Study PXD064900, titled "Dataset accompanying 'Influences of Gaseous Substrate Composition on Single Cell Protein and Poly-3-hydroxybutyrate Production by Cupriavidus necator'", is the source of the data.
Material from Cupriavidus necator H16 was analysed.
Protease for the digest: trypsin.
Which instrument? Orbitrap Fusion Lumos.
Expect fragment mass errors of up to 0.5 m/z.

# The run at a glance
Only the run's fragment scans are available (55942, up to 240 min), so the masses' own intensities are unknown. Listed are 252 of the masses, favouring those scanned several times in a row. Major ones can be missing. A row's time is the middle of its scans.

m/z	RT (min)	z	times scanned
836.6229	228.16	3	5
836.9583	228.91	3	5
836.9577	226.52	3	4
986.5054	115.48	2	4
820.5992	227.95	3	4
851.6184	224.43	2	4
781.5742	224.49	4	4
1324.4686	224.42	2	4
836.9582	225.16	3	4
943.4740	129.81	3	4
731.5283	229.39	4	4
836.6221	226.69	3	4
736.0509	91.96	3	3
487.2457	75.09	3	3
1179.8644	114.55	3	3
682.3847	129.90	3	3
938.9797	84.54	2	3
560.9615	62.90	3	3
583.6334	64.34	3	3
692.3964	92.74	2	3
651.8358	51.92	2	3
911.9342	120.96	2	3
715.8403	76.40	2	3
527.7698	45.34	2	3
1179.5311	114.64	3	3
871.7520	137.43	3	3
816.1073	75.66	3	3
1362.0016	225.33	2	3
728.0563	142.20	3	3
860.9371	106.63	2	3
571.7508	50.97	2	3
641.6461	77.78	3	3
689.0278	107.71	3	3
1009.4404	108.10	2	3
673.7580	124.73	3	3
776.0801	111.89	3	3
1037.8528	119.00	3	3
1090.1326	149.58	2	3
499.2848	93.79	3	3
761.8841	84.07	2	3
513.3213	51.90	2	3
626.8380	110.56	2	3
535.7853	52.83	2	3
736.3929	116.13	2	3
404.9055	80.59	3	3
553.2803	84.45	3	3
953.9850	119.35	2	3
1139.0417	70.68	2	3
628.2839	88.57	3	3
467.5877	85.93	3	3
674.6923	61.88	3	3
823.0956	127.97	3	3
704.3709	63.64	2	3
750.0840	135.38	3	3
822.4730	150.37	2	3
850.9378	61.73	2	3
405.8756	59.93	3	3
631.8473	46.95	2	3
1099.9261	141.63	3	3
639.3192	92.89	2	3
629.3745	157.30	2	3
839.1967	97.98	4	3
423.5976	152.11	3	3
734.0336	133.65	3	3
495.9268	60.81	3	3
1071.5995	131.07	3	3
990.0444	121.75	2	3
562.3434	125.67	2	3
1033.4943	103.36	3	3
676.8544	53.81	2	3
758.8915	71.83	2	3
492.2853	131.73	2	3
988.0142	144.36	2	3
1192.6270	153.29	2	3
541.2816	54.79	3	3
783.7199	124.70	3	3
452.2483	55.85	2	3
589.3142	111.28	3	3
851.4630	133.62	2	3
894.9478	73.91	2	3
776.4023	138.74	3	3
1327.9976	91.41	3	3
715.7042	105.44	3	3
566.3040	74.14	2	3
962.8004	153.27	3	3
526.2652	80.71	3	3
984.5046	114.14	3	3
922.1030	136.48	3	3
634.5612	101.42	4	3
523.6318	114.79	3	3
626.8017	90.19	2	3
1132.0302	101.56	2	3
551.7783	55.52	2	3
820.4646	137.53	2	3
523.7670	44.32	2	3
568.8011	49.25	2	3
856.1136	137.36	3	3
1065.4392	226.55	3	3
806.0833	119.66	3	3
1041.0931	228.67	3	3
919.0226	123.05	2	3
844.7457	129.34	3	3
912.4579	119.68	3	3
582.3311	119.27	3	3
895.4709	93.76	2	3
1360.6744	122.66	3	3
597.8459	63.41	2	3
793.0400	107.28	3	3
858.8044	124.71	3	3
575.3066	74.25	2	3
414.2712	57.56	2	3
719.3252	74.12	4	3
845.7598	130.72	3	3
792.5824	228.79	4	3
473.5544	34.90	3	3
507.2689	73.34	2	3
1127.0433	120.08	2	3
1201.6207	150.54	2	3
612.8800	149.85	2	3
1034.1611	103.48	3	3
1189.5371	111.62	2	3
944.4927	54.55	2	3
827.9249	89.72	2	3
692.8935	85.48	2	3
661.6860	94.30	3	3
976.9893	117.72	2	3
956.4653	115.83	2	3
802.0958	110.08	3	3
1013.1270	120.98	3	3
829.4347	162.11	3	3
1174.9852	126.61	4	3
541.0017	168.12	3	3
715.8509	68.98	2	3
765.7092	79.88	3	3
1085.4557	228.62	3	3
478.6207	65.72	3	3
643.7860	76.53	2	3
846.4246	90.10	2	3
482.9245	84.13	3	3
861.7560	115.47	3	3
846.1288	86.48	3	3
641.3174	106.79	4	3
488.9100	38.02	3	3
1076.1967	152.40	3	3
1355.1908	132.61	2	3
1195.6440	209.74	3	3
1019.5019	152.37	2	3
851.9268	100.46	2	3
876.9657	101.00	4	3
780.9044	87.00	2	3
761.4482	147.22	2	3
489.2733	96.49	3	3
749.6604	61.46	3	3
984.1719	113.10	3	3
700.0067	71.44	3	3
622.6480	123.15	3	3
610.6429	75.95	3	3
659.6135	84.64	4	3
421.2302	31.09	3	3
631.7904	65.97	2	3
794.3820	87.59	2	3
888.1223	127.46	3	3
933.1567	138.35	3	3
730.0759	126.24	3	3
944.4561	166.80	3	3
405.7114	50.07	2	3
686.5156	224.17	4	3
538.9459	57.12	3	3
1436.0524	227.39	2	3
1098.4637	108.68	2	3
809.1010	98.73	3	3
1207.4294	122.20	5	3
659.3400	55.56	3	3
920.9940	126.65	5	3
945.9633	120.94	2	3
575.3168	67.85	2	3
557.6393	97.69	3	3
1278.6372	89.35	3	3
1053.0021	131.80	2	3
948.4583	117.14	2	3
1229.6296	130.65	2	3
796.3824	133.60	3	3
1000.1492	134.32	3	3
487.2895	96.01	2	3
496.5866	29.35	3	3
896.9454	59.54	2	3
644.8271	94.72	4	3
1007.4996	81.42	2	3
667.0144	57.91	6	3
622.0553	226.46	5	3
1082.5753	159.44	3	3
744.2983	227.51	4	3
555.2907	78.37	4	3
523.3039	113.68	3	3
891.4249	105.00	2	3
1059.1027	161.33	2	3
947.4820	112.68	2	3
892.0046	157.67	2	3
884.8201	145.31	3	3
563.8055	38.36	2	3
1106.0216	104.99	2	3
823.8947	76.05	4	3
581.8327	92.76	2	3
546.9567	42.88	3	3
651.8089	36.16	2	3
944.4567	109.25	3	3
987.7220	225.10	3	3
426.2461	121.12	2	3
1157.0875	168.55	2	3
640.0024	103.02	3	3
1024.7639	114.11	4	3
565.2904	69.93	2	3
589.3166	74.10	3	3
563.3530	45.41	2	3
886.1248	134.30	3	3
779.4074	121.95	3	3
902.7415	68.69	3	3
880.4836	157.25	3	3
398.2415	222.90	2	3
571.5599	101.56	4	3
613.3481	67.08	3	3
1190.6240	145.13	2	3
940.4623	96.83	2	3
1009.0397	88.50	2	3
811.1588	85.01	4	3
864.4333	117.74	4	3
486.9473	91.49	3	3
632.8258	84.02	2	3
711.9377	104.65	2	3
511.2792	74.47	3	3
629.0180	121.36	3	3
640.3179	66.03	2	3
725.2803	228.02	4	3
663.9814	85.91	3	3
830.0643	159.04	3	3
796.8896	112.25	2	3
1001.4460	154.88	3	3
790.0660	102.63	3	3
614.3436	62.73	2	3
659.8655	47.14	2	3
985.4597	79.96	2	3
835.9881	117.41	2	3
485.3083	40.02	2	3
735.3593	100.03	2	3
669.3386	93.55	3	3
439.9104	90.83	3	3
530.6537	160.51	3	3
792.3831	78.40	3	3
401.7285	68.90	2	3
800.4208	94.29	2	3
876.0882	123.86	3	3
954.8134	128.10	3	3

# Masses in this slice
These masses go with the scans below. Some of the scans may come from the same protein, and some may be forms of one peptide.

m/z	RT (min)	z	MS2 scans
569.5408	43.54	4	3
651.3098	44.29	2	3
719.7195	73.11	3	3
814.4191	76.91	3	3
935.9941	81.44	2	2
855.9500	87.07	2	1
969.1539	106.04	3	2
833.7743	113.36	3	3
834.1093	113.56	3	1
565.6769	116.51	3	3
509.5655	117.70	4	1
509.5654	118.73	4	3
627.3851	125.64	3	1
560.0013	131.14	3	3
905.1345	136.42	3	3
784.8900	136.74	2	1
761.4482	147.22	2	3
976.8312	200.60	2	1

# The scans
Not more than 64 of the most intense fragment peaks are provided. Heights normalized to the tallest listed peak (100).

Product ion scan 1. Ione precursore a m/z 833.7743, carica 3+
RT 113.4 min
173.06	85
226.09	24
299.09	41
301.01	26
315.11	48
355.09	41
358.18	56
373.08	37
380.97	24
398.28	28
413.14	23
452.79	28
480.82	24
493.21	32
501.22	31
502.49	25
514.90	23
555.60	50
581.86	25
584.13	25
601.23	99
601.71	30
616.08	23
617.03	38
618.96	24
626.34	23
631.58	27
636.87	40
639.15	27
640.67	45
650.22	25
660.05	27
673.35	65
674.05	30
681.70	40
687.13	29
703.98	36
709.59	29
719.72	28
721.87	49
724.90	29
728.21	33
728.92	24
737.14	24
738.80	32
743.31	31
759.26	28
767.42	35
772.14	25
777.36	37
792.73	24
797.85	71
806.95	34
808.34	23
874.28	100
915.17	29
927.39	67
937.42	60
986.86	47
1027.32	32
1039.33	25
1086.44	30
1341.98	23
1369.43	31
Fragment ions: 358.18 is y3, 601.23 is y6, 301.01 is y6^2, 759.26 is y8, 874.28 is y9, 1086.44 is y11, 767.42 is y22^3, 315.11 is b3, 226.09 is y2-18, 398.28 is y4-17, 173.06 is a2
Top candidate: TVNALEPFQKGDILVDGTSVGNPK [90%]
From: ABC-type transporter, ATPase component: PAAT family (H16_A0475, Q0KEE6)

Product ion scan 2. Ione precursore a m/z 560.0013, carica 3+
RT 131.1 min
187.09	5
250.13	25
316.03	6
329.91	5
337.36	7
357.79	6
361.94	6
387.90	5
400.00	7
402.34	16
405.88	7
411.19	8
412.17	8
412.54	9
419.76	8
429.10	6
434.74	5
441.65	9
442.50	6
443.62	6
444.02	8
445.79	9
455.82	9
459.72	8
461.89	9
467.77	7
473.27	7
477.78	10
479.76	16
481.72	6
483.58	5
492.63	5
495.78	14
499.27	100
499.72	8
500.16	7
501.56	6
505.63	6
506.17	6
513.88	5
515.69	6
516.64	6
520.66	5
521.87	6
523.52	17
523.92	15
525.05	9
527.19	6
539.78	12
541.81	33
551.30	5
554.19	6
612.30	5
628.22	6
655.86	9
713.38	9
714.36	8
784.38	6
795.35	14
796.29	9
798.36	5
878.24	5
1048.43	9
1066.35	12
Fragment ions: 402.34 is y3, 499.27 is y4, 250.13 is y4^2, 612.30 is y5, 713.38 is y6, 554.19 is b5, 795.35 is b7, 411.19 is a4, 796.29 is b7 iso1
Top candidate: (pyro)-QDVLDKIVATIPVKR [99%]
From: Acetoacetyl-CoA reductase (phaB, P14697)

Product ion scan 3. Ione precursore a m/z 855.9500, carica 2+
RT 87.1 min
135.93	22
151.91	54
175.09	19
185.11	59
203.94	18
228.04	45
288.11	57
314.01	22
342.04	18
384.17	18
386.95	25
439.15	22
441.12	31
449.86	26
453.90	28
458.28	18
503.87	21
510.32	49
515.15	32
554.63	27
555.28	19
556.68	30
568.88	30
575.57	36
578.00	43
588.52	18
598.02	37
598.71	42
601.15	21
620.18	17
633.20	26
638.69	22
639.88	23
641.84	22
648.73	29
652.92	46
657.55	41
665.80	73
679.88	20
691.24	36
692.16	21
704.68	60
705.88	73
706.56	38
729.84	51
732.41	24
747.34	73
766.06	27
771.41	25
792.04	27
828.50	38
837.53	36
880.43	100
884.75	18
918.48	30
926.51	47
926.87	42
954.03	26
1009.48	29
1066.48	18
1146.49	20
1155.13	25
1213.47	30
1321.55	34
Fragment ions: 175.09 is y1, 288.11 is y2, 458.28 is y4, 555.28 is y5, 880.43 is y8, 441.12 is y8^2, 1066.48 is y10, 342.04 is b3, 439.15 is b4-18, 185.11 is a2, 1009.48 is y9 or b10-18
Top candidate: LVEDSTGEPVEPVALR [99%]
From: Transcriptional regulator (E6A55_08845, A0AAE5ZE31)

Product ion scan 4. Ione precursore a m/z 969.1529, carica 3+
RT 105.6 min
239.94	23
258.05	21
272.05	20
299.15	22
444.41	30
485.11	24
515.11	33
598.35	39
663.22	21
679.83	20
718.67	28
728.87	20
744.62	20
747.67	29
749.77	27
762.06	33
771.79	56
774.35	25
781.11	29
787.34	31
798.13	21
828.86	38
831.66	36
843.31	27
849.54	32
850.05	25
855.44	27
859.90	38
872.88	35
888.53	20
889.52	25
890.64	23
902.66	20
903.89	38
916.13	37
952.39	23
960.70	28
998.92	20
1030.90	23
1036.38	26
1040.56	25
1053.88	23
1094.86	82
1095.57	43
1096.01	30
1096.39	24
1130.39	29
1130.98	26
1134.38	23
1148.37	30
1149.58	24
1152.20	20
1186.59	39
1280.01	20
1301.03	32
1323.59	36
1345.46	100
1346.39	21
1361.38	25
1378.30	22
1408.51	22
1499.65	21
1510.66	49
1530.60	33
Fragment ions: 485.11 is y5, 598.35 is y6, 1345.46 is y13, 1499.65 is y15, 828.86 is y16^2, 952.39 is y18^2, 1030.90 is y20^2, 1094.86 is y21^2, 1130.39 is y22^2, 888.53 is y25^3, 781.11 is b14^2, 903.89 is b16^2, 1323.59 is b25^2, 299.15 is y3-18, 1346.39 is y13 iso1
Top candidate: IEQM(ox)QAEGVTFRPGVM(ox)VTDGELPAGIK [90%]
From: Glutamate synthase [NADPH] small chain (gltD, Q0K673)

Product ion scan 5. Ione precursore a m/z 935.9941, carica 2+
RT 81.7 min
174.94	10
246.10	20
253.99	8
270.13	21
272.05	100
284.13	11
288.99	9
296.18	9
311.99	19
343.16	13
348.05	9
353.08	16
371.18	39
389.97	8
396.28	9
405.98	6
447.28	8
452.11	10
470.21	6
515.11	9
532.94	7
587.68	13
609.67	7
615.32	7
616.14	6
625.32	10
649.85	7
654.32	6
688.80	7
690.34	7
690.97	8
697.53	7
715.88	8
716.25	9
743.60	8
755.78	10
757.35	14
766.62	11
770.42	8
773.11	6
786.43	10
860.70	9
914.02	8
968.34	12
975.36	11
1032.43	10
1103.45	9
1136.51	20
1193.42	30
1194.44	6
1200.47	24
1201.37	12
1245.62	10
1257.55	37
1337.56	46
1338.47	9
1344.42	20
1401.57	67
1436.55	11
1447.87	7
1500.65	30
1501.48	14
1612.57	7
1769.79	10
Fragment ions: 174.94 is y1, 246.10 is y2, 615.32 is y5, 757.35 is y7, 975.36 is y9, 1032.43 is y10, 1103.45 is y11, 1200.47 is y12, 1257.55 is y13, 1344.42 is y14, 1401.57 is y15, 1500.65 is y16, 1769.79 is y19, 272.05 is b3, 371.18 is b4, 253.99 is b3-18, 353.08 is b4-18, 452.11 is b5-18, 654.32 is b8-17, 343.16 is a4, 1201.37 is y12 iso1, 1501.48 is y16 iso1
Top candidate: TVAVVGSGPAGM(ox)AAAQQLAR [99%]
From: Glutamate synthase [NADPH] small chain (gltD, Q0K673)

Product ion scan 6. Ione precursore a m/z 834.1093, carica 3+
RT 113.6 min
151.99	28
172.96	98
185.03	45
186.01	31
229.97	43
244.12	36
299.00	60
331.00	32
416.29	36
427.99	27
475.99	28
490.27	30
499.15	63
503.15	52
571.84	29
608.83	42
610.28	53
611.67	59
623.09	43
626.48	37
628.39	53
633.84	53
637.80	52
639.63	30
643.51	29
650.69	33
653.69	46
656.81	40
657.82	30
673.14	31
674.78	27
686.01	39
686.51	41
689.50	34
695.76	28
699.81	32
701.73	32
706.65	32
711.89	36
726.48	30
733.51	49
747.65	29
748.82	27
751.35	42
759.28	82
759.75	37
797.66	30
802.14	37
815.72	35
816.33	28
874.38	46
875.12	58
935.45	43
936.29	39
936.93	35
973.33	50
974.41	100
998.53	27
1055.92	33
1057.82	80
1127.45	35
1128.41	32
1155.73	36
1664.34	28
Fragment ions: 244.12 is y2, 759.28 is y8, 874.38 is y9, 973.33 is y10, 686.51 is y14^2, 936.93 is y18^2, 1057.82 is y20^2, 499.15 is b5, 628.39 is b6, 650.69 is b12^2, 172.96 is a2
Top candidate: TVNALEPFQKGDILVDGTSVGNPK with an M+1 precursor [90%]
From: ABC-type transporter, ATPase component: PAAT family (H16_A0475, Q0KEE6)

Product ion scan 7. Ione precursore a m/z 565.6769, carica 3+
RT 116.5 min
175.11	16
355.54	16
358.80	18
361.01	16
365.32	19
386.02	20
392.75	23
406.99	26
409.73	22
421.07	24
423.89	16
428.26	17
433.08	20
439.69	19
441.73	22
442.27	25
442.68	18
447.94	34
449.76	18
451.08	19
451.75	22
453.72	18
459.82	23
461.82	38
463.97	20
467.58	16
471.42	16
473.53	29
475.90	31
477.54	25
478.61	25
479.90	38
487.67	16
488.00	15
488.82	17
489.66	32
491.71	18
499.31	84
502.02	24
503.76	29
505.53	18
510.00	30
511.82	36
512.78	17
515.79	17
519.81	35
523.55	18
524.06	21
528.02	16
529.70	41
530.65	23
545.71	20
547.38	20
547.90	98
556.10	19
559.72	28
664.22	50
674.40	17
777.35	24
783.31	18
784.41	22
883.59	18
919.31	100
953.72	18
Fragment ions: 175.11 is y1, 499.31 is y4, 392.75 is y7^2, 883.59 is y8, 442.27 is y8^2, 406.99 is b7^2, 491.71 is b9^2
Top candidate: QDVLDKIVATIPVKR [90%]
From: Acetoacetyl-CoA reductase (phaB, P14697)

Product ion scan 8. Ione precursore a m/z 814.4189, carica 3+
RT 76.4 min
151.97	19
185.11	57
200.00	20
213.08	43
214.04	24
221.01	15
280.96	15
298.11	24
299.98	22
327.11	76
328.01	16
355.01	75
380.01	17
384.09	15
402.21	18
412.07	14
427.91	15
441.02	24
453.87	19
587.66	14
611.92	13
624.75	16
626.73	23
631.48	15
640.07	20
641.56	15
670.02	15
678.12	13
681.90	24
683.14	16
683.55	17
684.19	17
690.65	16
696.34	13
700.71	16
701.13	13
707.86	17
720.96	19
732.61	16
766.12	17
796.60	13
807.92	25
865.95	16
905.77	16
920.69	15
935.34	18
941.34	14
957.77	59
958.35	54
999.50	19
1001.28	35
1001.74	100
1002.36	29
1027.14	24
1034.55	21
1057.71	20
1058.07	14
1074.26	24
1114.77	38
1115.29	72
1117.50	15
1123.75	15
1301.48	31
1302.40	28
Fragment ions: 1301.48 is y12, 807.92 is y15^2, 957.77 is y18^2, 1001.74 is y19^2, 1058.07 is y20^2, 1115.29 is y21^2, 213.08 is b2, 327.11 is b3, 200.00 is y2-18, 696.34 is b7-17, 185.11 is a2, 1302.40 is y12 iso1
Top candidate: IVNISSVNGQKGQFGQTNYSTAK [90%]
From: Acetoacetyl-CoA reductase (phaB, P14697)

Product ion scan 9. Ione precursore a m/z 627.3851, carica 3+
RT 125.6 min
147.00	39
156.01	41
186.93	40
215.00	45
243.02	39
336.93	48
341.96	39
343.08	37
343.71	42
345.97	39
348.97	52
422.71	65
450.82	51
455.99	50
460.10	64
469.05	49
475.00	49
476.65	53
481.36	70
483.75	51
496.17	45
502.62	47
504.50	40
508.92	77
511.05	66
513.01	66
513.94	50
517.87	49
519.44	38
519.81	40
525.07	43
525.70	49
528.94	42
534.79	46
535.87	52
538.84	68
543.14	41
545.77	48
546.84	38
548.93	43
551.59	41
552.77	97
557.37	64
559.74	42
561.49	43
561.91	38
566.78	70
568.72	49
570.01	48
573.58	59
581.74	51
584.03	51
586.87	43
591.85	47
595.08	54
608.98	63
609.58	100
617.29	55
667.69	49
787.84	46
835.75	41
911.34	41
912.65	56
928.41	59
Fragment ions: 147.00 is y1, 469.05 is b4, 584.03 is b5, 911.34 is b8, 455.99 is y4 or b8^2
Top candidate: AIRQDVLDKIVATIPVK with an M+1 precursor [98%]
From: Acetoacetyl-CoA reductase (phaB, P14697)

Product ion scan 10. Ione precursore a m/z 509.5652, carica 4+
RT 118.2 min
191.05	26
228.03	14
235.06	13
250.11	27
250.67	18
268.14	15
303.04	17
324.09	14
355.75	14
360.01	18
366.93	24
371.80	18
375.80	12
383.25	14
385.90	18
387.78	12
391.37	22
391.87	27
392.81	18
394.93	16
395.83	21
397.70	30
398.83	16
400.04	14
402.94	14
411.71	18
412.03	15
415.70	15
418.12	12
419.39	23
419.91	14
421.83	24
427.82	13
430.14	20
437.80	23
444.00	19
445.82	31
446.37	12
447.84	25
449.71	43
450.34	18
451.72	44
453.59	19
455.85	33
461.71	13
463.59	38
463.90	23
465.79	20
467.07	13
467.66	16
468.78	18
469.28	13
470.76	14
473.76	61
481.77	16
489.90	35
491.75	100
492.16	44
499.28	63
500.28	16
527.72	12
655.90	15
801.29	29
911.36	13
Fragment ions: 303.04 is y2, 499.28 is y4, 451.72 is y12^3, 469.28 is b4, 911.36 is b8, 500.28 is y4 iso1
Top candidate: AIRQDVLDKIVATIPVKR [90%]
From: Acetoacetyl-CoA reductase (phaB, P14697)

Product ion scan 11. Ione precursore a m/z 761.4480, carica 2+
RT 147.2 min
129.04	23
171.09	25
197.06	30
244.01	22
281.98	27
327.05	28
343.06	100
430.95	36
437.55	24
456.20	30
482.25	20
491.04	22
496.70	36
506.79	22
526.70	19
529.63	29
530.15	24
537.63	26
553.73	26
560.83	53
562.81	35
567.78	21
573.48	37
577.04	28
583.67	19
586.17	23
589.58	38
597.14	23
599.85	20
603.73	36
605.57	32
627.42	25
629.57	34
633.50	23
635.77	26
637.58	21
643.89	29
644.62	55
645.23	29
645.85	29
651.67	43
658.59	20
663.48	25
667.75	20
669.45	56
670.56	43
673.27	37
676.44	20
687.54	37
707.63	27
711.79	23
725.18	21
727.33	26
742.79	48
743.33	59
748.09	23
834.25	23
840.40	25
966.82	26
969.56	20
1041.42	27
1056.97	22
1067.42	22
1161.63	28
Fragment ions: 343.06 is y3, 456.20 is y4, 727.33 is y7, 840.40 is y8, 129.04 is y1-18, 1161.63 is b11-18
Top candidate: (pyro)-QDVLDKIVATIPVK [90%]
From: Acetoacetyl-CoA reductase (phaB, P14697)

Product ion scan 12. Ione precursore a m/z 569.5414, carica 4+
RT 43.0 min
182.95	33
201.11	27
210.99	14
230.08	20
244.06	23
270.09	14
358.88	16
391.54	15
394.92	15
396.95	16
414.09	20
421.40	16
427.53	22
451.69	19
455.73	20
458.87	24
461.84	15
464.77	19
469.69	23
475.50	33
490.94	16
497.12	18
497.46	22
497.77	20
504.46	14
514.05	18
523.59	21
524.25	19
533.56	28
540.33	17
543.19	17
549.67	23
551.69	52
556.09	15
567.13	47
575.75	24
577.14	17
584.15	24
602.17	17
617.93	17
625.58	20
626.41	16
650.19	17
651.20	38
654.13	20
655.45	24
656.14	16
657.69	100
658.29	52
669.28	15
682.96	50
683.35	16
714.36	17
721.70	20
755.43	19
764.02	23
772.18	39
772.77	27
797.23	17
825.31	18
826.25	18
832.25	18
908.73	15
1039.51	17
Fragment ions: 244.06 is y2, 497.46 is y4, 625.58 is y5, 1039.51 is y9, 657.69 is y11^2, 772.18 is y13^2, 826.25 is b14^2, 714.36 is b6-18, 682.96 is b11^2 or y17^3
Top candidate: EVDKIM(ox)TQM(ox)QEGVEKPRPK [99%]
From: Transcription termination/antitermination protein NusG (nusG, Q0K601)

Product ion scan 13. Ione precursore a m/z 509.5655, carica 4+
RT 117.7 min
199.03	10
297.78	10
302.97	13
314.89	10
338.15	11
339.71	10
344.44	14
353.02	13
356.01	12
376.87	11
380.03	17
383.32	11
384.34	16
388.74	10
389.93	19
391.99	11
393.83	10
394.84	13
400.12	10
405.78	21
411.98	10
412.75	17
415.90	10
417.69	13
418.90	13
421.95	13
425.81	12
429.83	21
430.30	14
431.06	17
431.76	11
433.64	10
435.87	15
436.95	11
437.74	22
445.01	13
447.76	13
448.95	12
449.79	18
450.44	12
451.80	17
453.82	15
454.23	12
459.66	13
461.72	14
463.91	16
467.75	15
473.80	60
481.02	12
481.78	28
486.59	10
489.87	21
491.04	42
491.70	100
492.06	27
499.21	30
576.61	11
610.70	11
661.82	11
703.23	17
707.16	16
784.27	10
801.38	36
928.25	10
Fragment ions: 661.82 is b12^2, 499.21 is y4 or y9^2, 784.27 is y14^2 or y7
Top candidate: AIRQDVLDKIVATIPVKR [90%]
From: Acetoacetyl-CoA reductase (phaB, P14697)

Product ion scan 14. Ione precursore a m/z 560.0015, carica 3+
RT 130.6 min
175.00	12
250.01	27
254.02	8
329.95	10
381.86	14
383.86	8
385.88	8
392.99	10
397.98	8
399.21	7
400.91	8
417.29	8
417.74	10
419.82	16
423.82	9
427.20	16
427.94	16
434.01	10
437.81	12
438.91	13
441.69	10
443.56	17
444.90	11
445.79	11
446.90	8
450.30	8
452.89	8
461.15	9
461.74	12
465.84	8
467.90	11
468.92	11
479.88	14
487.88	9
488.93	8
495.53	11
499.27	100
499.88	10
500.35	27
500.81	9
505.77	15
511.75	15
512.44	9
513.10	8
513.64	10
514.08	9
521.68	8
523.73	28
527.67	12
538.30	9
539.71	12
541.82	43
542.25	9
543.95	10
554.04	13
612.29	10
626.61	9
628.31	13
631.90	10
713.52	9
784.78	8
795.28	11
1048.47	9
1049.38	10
Same precursor as scan 2. Shared peaks include scan 2's b7, y4, y5 and y6.
Fragment ions: 175.00 is y1, 499.27 is y4, 612.29 is y5, 713.52 is y6, 392.99 is y7^2, 795.28 is b7, 397.98 is b7^2
Top candidate: (pyro)-QDVLDKIVATIPVKR [99%]
From: Acetoacetyl-CoA reductase (phaB, P14697)

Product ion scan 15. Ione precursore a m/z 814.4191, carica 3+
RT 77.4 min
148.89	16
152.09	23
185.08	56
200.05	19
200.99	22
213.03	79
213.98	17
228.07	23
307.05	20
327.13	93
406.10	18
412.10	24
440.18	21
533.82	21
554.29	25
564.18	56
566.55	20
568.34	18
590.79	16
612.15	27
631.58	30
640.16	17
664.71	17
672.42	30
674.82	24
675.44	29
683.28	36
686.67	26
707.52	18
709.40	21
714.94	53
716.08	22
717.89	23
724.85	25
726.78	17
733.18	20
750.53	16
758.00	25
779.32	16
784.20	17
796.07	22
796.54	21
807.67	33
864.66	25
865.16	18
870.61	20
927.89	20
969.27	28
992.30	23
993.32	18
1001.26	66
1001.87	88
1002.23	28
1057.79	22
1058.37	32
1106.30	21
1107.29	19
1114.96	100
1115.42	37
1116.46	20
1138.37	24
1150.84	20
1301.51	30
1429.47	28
Same precursor as scan 8. Shared peaks include that scan's b2, b3, y12, y15^2, y19^2, y20^2 and y21^2.
Fragment ions: 406.10 is y4, 683.28 is y6, 784.20 is y7, 969.27 is y9, 1116.46 is y10, 1301.51 is y12, 1429.47 is y13, 714.94 is y13^2, 779.32 is y14^2, 807.67 is y15^2, 865.16 is y16^2, 1001.87 is y19^2, 1058.37 is y20^2, 1114.96 is y21^2, 213.03 is b2, 327.13 is b3, 440.18 is b4, 200.05 is y2-18, 200.99 is y2-17, 927.89 is b18-18^2, 185.08 is a2
Top candidate: IVNISSVNGQKGQFGQTNYSTAK [99%]
From: Acetoacetyl-CoA reductase (phaB, P14697)

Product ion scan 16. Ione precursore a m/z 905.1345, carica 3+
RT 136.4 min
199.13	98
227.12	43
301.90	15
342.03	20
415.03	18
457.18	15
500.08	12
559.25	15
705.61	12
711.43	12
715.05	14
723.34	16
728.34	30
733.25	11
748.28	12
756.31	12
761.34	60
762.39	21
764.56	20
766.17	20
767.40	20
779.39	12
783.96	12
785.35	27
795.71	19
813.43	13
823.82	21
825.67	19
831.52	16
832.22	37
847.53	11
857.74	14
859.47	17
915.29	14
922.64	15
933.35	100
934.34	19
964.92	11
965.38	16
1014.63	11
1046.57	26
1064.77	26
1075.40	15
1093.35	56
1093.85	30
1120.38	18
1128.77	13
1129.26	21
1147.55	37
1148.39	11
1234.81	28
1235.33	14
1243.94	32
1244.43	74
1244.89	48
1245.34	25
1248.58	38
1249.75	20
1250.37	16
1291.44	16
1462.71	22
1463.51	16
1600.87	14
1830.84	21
Fragment ions: 559.25 is y5, 761.34 is y7, 832.22 is y8, 933.35 is y9, 1046.57 is y10, 1147.55 is y11, 1248.58 is y12, 1462.71 is y14, 857.74 is y16^2, 915.29 is y17^2, 965.38 is y18^2, 1014.63 is y19^2, 1093.35 is y21^2, 1129.26 is y22^2, 1244.43 is y24^2, 227.12 is b2, 342.03 is b3, 457.18 is b4, 785.35 is b8, 733.25 is b14^2, 783.96 is b15^2, 199.13 is a2, 762.39 is y7 iso1, 934.34 is y9 iso1, 1148.39 is y11 iso1, 1249.75 is y12 iso1
Top candidate: LLDDAGTVVDDHTLTTITASDLLASR [99%]
From: Protein CbxX, chromosomal (cbxXC, P40118)

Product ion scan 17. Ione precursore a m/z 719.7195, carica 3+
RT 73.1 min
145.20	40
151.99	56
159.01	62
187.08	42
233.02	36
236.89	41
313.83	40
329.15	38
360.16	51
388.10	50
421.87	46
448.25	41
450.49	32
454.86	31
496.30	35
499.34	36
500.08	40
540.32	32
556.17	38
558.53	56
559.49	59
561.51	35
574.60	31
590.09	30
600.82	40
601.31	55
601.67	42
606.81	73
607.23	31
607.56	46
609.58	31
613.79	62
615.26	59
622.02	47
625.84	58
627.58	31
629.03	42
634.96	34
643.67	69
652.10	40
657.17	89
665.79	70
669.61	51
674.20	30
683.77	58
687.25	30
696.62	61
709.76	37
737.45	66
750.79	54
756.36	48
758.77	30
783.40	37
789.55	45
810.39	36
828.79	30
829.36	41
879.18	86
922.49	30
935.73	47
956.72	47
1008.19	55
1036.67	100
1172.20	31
Fragment ions: 615.26 is y5, 600.82 is y12^2, 750.79 is y16^2, 159.01 is b2, 388.10 is b4, 329.15 is b7^2, 756.36 is b8, 665.79 is b15^2, 956.72 is b21^2, 810.39 is y8-18
Top candidate: TGKTVAVVGSGPAGM(ox)AAAQQLAR [99%]
From: Glutamate synthase [NADPH] small chain (gltD, Q0K673)

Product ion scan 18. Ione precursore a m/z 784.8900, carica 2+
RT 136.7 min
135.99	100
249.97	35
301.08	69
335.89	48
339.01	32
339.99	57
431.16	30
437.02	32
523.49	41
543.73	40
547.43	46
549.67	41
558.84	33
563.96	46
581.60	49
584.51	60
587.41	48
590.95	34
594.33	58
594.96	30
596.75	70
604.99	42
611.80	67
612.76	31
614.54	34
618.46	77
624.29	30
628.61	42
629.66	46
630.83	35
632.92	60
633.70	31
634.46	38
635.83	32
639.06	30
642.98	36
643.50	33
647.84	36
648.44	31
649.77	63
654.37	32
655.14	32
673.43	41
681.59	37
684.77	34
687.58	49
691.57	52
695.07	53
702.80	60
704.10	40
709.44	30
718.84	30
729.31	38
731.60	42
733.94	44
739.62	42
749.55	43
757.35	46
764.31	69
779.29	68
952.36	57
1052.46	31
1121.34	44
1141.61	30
Fragment ions: no ion series assigned
Top candidate: unknown

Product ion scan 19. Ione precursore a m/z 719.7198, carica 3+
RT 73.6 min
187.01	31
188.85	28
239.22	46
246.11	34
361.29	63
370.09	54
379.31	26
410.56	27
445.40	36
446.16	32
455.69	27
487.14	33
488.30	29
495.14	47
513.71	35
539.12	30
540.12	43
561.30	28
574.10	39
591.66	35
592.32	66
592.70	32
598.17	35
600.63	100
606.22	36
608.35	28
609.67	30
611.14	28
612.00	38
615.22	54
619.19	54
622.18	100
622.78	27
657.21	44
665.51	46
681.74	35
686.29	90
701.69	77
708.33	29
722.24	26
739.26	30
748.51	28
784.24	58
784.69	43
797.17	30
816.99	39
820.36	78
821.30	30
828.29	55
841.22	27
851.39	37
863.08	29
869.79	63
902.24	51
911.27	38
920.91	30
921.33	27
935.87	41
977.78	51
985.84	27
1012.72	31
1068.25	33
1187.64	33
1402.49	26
Same precursor as scan 17. The peaks in common include scan 17's b15^2, y5 and y12^2.
Fragment ions: 246.11 is y2, 615.22 is y5, 686.29 is y6, 379.31 is y7^2, 828.29 is y8, 600.63 is y12^2, 701.69 is y15^2, 935.87 is y20^2, 657.21 is b7, 591.66 is b14^2, 665.51 is b15^2, 487.14 is y4 or b5, 739.26 is y7-18 or b8-17
Top candidate: TGKTVAVVGSGPAGM(ox)AAAQQLAR [99%]
From: Glutamate synthase [NADPH] small chain (gltD, Q0K673)

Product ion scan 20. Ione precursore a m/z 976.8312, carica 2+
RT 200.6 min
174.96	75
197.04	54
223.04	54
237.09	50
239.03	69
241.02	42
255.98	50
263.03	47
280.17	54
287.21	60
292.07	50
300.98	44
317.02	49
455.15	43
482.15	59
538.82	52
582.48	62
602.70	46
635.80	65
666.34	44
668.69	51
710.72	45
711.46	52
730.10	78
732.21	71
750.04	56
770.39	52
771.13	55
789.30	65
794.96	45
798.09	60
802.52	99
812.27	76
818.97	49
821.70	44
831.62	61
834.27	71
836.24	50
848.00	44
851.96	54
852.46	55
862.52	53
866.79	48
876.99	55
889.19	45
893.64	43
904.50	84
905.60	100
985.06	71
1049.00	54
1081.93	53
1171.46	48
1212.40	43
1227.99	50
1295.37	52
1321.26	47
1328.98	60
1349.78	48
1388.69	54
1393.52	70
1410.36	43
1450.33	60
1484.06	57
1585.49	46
Fragment ions: no ion series assigned
Top candidate: not identified

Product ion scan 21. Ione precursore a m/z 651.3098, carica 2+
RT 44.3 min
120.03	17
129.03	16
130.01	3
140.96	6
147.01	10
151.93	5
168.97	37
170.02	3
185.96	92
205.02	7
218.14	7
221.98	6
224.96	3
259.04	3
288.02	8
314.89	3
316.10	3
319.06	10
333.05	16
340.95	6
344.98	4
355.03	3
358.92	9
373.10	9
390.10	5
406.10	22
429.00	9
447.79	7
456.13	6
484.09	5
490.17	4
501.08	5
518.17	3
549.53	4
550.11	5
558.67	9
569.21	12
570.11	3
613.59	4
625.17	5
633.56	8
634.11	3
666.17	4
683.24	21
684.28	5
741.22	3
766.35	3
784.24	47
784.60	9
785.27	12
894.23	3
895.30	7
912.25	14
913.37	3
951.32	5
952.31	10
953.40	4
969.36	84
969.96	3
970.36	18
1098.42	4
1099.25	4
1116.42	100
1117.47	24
Against scan 15, the neutral mass is about 1139.63 Da lighter. Recurring here: scan 15's y4, y6, y7, y9 and y10.
Fragment ions: 147.01 is y1, 218.14 is y2, 319.06 is y3, 406.10 is y4, 569.21 is y5, 683.24 is y6, 784.24 is y7, 912.25 is y8, 969.36 is y9, 1116.42 is y10, 558.67 is y10^2, 185.96 is b2, 333.05 is b3, 390.10 is b4, 518.17 is b5, 129.03 is y1-18, 666.17 is y6-17, 766.35 is y7-18, 894.23 is y8-18, 895.30 is y8-17, 951.32 is y9-18, 952.31 is y9-17, 1098.42 is y10-18, 168.97 is b2-17, 316.10 is b3-17, 373.10 is b4-17, 501.08 is b5-17, 490.17 is a5, 120.03 is Imm-F, 570.11 is y5 iso1, 684.28 is y6 iso1, 913.37 is y8 iso1, 953.40 is y9-17 iso1, 1117.47 is y10 iso1
Top candidate: GQFGQTNYSTAK [99%]
From: Acetoacetyl-CoA reductase (phaB, P14697)

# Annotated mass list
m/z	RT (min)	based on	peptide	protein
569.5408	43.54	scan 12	EVDKIM(ox)TQM(ox)QEGVEKPRPK	nusG
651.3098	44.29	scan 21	GQFGQTNYSTAK	phaB
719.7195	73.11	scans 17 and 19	TGKTVAVVGSGPAGM(ox)AAAQQLAR	gltD
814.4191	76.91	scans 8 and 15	IVNISSVNGQKGQFGQTNYSTAK	phaB
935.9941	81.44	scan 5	TVAVVGSGPAGM(ox)AAAQQLAR	gltD
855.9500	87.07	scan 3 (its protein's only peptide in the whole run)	LVEDSTGEPVEPVALR	Transcriptional regulator (A0AAE5ZE31) (rests on one peptide)
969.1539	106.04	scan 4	IEQM(ox)QAEGVTFRPGVM(ox)VTDGELPAGIK	gltD
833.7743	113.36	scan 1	TVNALEPFQKGDILVDGTSVGNPK	ABC-type transporter, ATPase component: PAAT family (Q0KEE6)
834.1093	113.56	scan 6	TVNALEPFQKGDILVDGTSVGNPK with an M+1 precursor	ABC-type transporter, ATPase component: PAAT family (Q0KEE6)
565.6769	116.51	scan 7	QDVLDKIVATIPVKR	phaB
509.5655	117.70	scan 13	AIRQDVLDKIVATIPVKR	phaB
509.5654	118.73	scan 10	AIRQDVLDKIVATIPVKR	phaB
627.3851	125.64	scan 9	AIRQDVLDKIVATIPVK with an M+1 precursor	phaB
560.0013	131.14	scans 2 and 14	(pyro)-QDVLDKIVATIPVKR	phaB
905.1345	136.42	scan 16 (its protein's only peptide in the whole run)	LLDDAGTVVDDHTLTTITASDLLASR	cbxXC (rests on one peptide)
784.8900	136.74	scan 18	not assigned	-
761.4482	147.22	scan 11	(pyro)-QDVLDKIVATIPVK	phaB
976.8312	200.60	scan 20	not assigned	-

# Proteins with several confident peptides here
- Scans 2, 7, 8, 9, 10, 11, 13, 14, 15 and 21: 6 peptides of Acetoacetyl-CoA reductase (phaB, P14697). These scans cover residues 135-157 and 193-210 of its 246 residues.
- Scans 4, 5, 17 and 19: 3 peptides of Glutamate synthase [NADPH] small chain (gltD, Q0K673). These scans cover residues 142-164 and 200-226 of its 487 residues.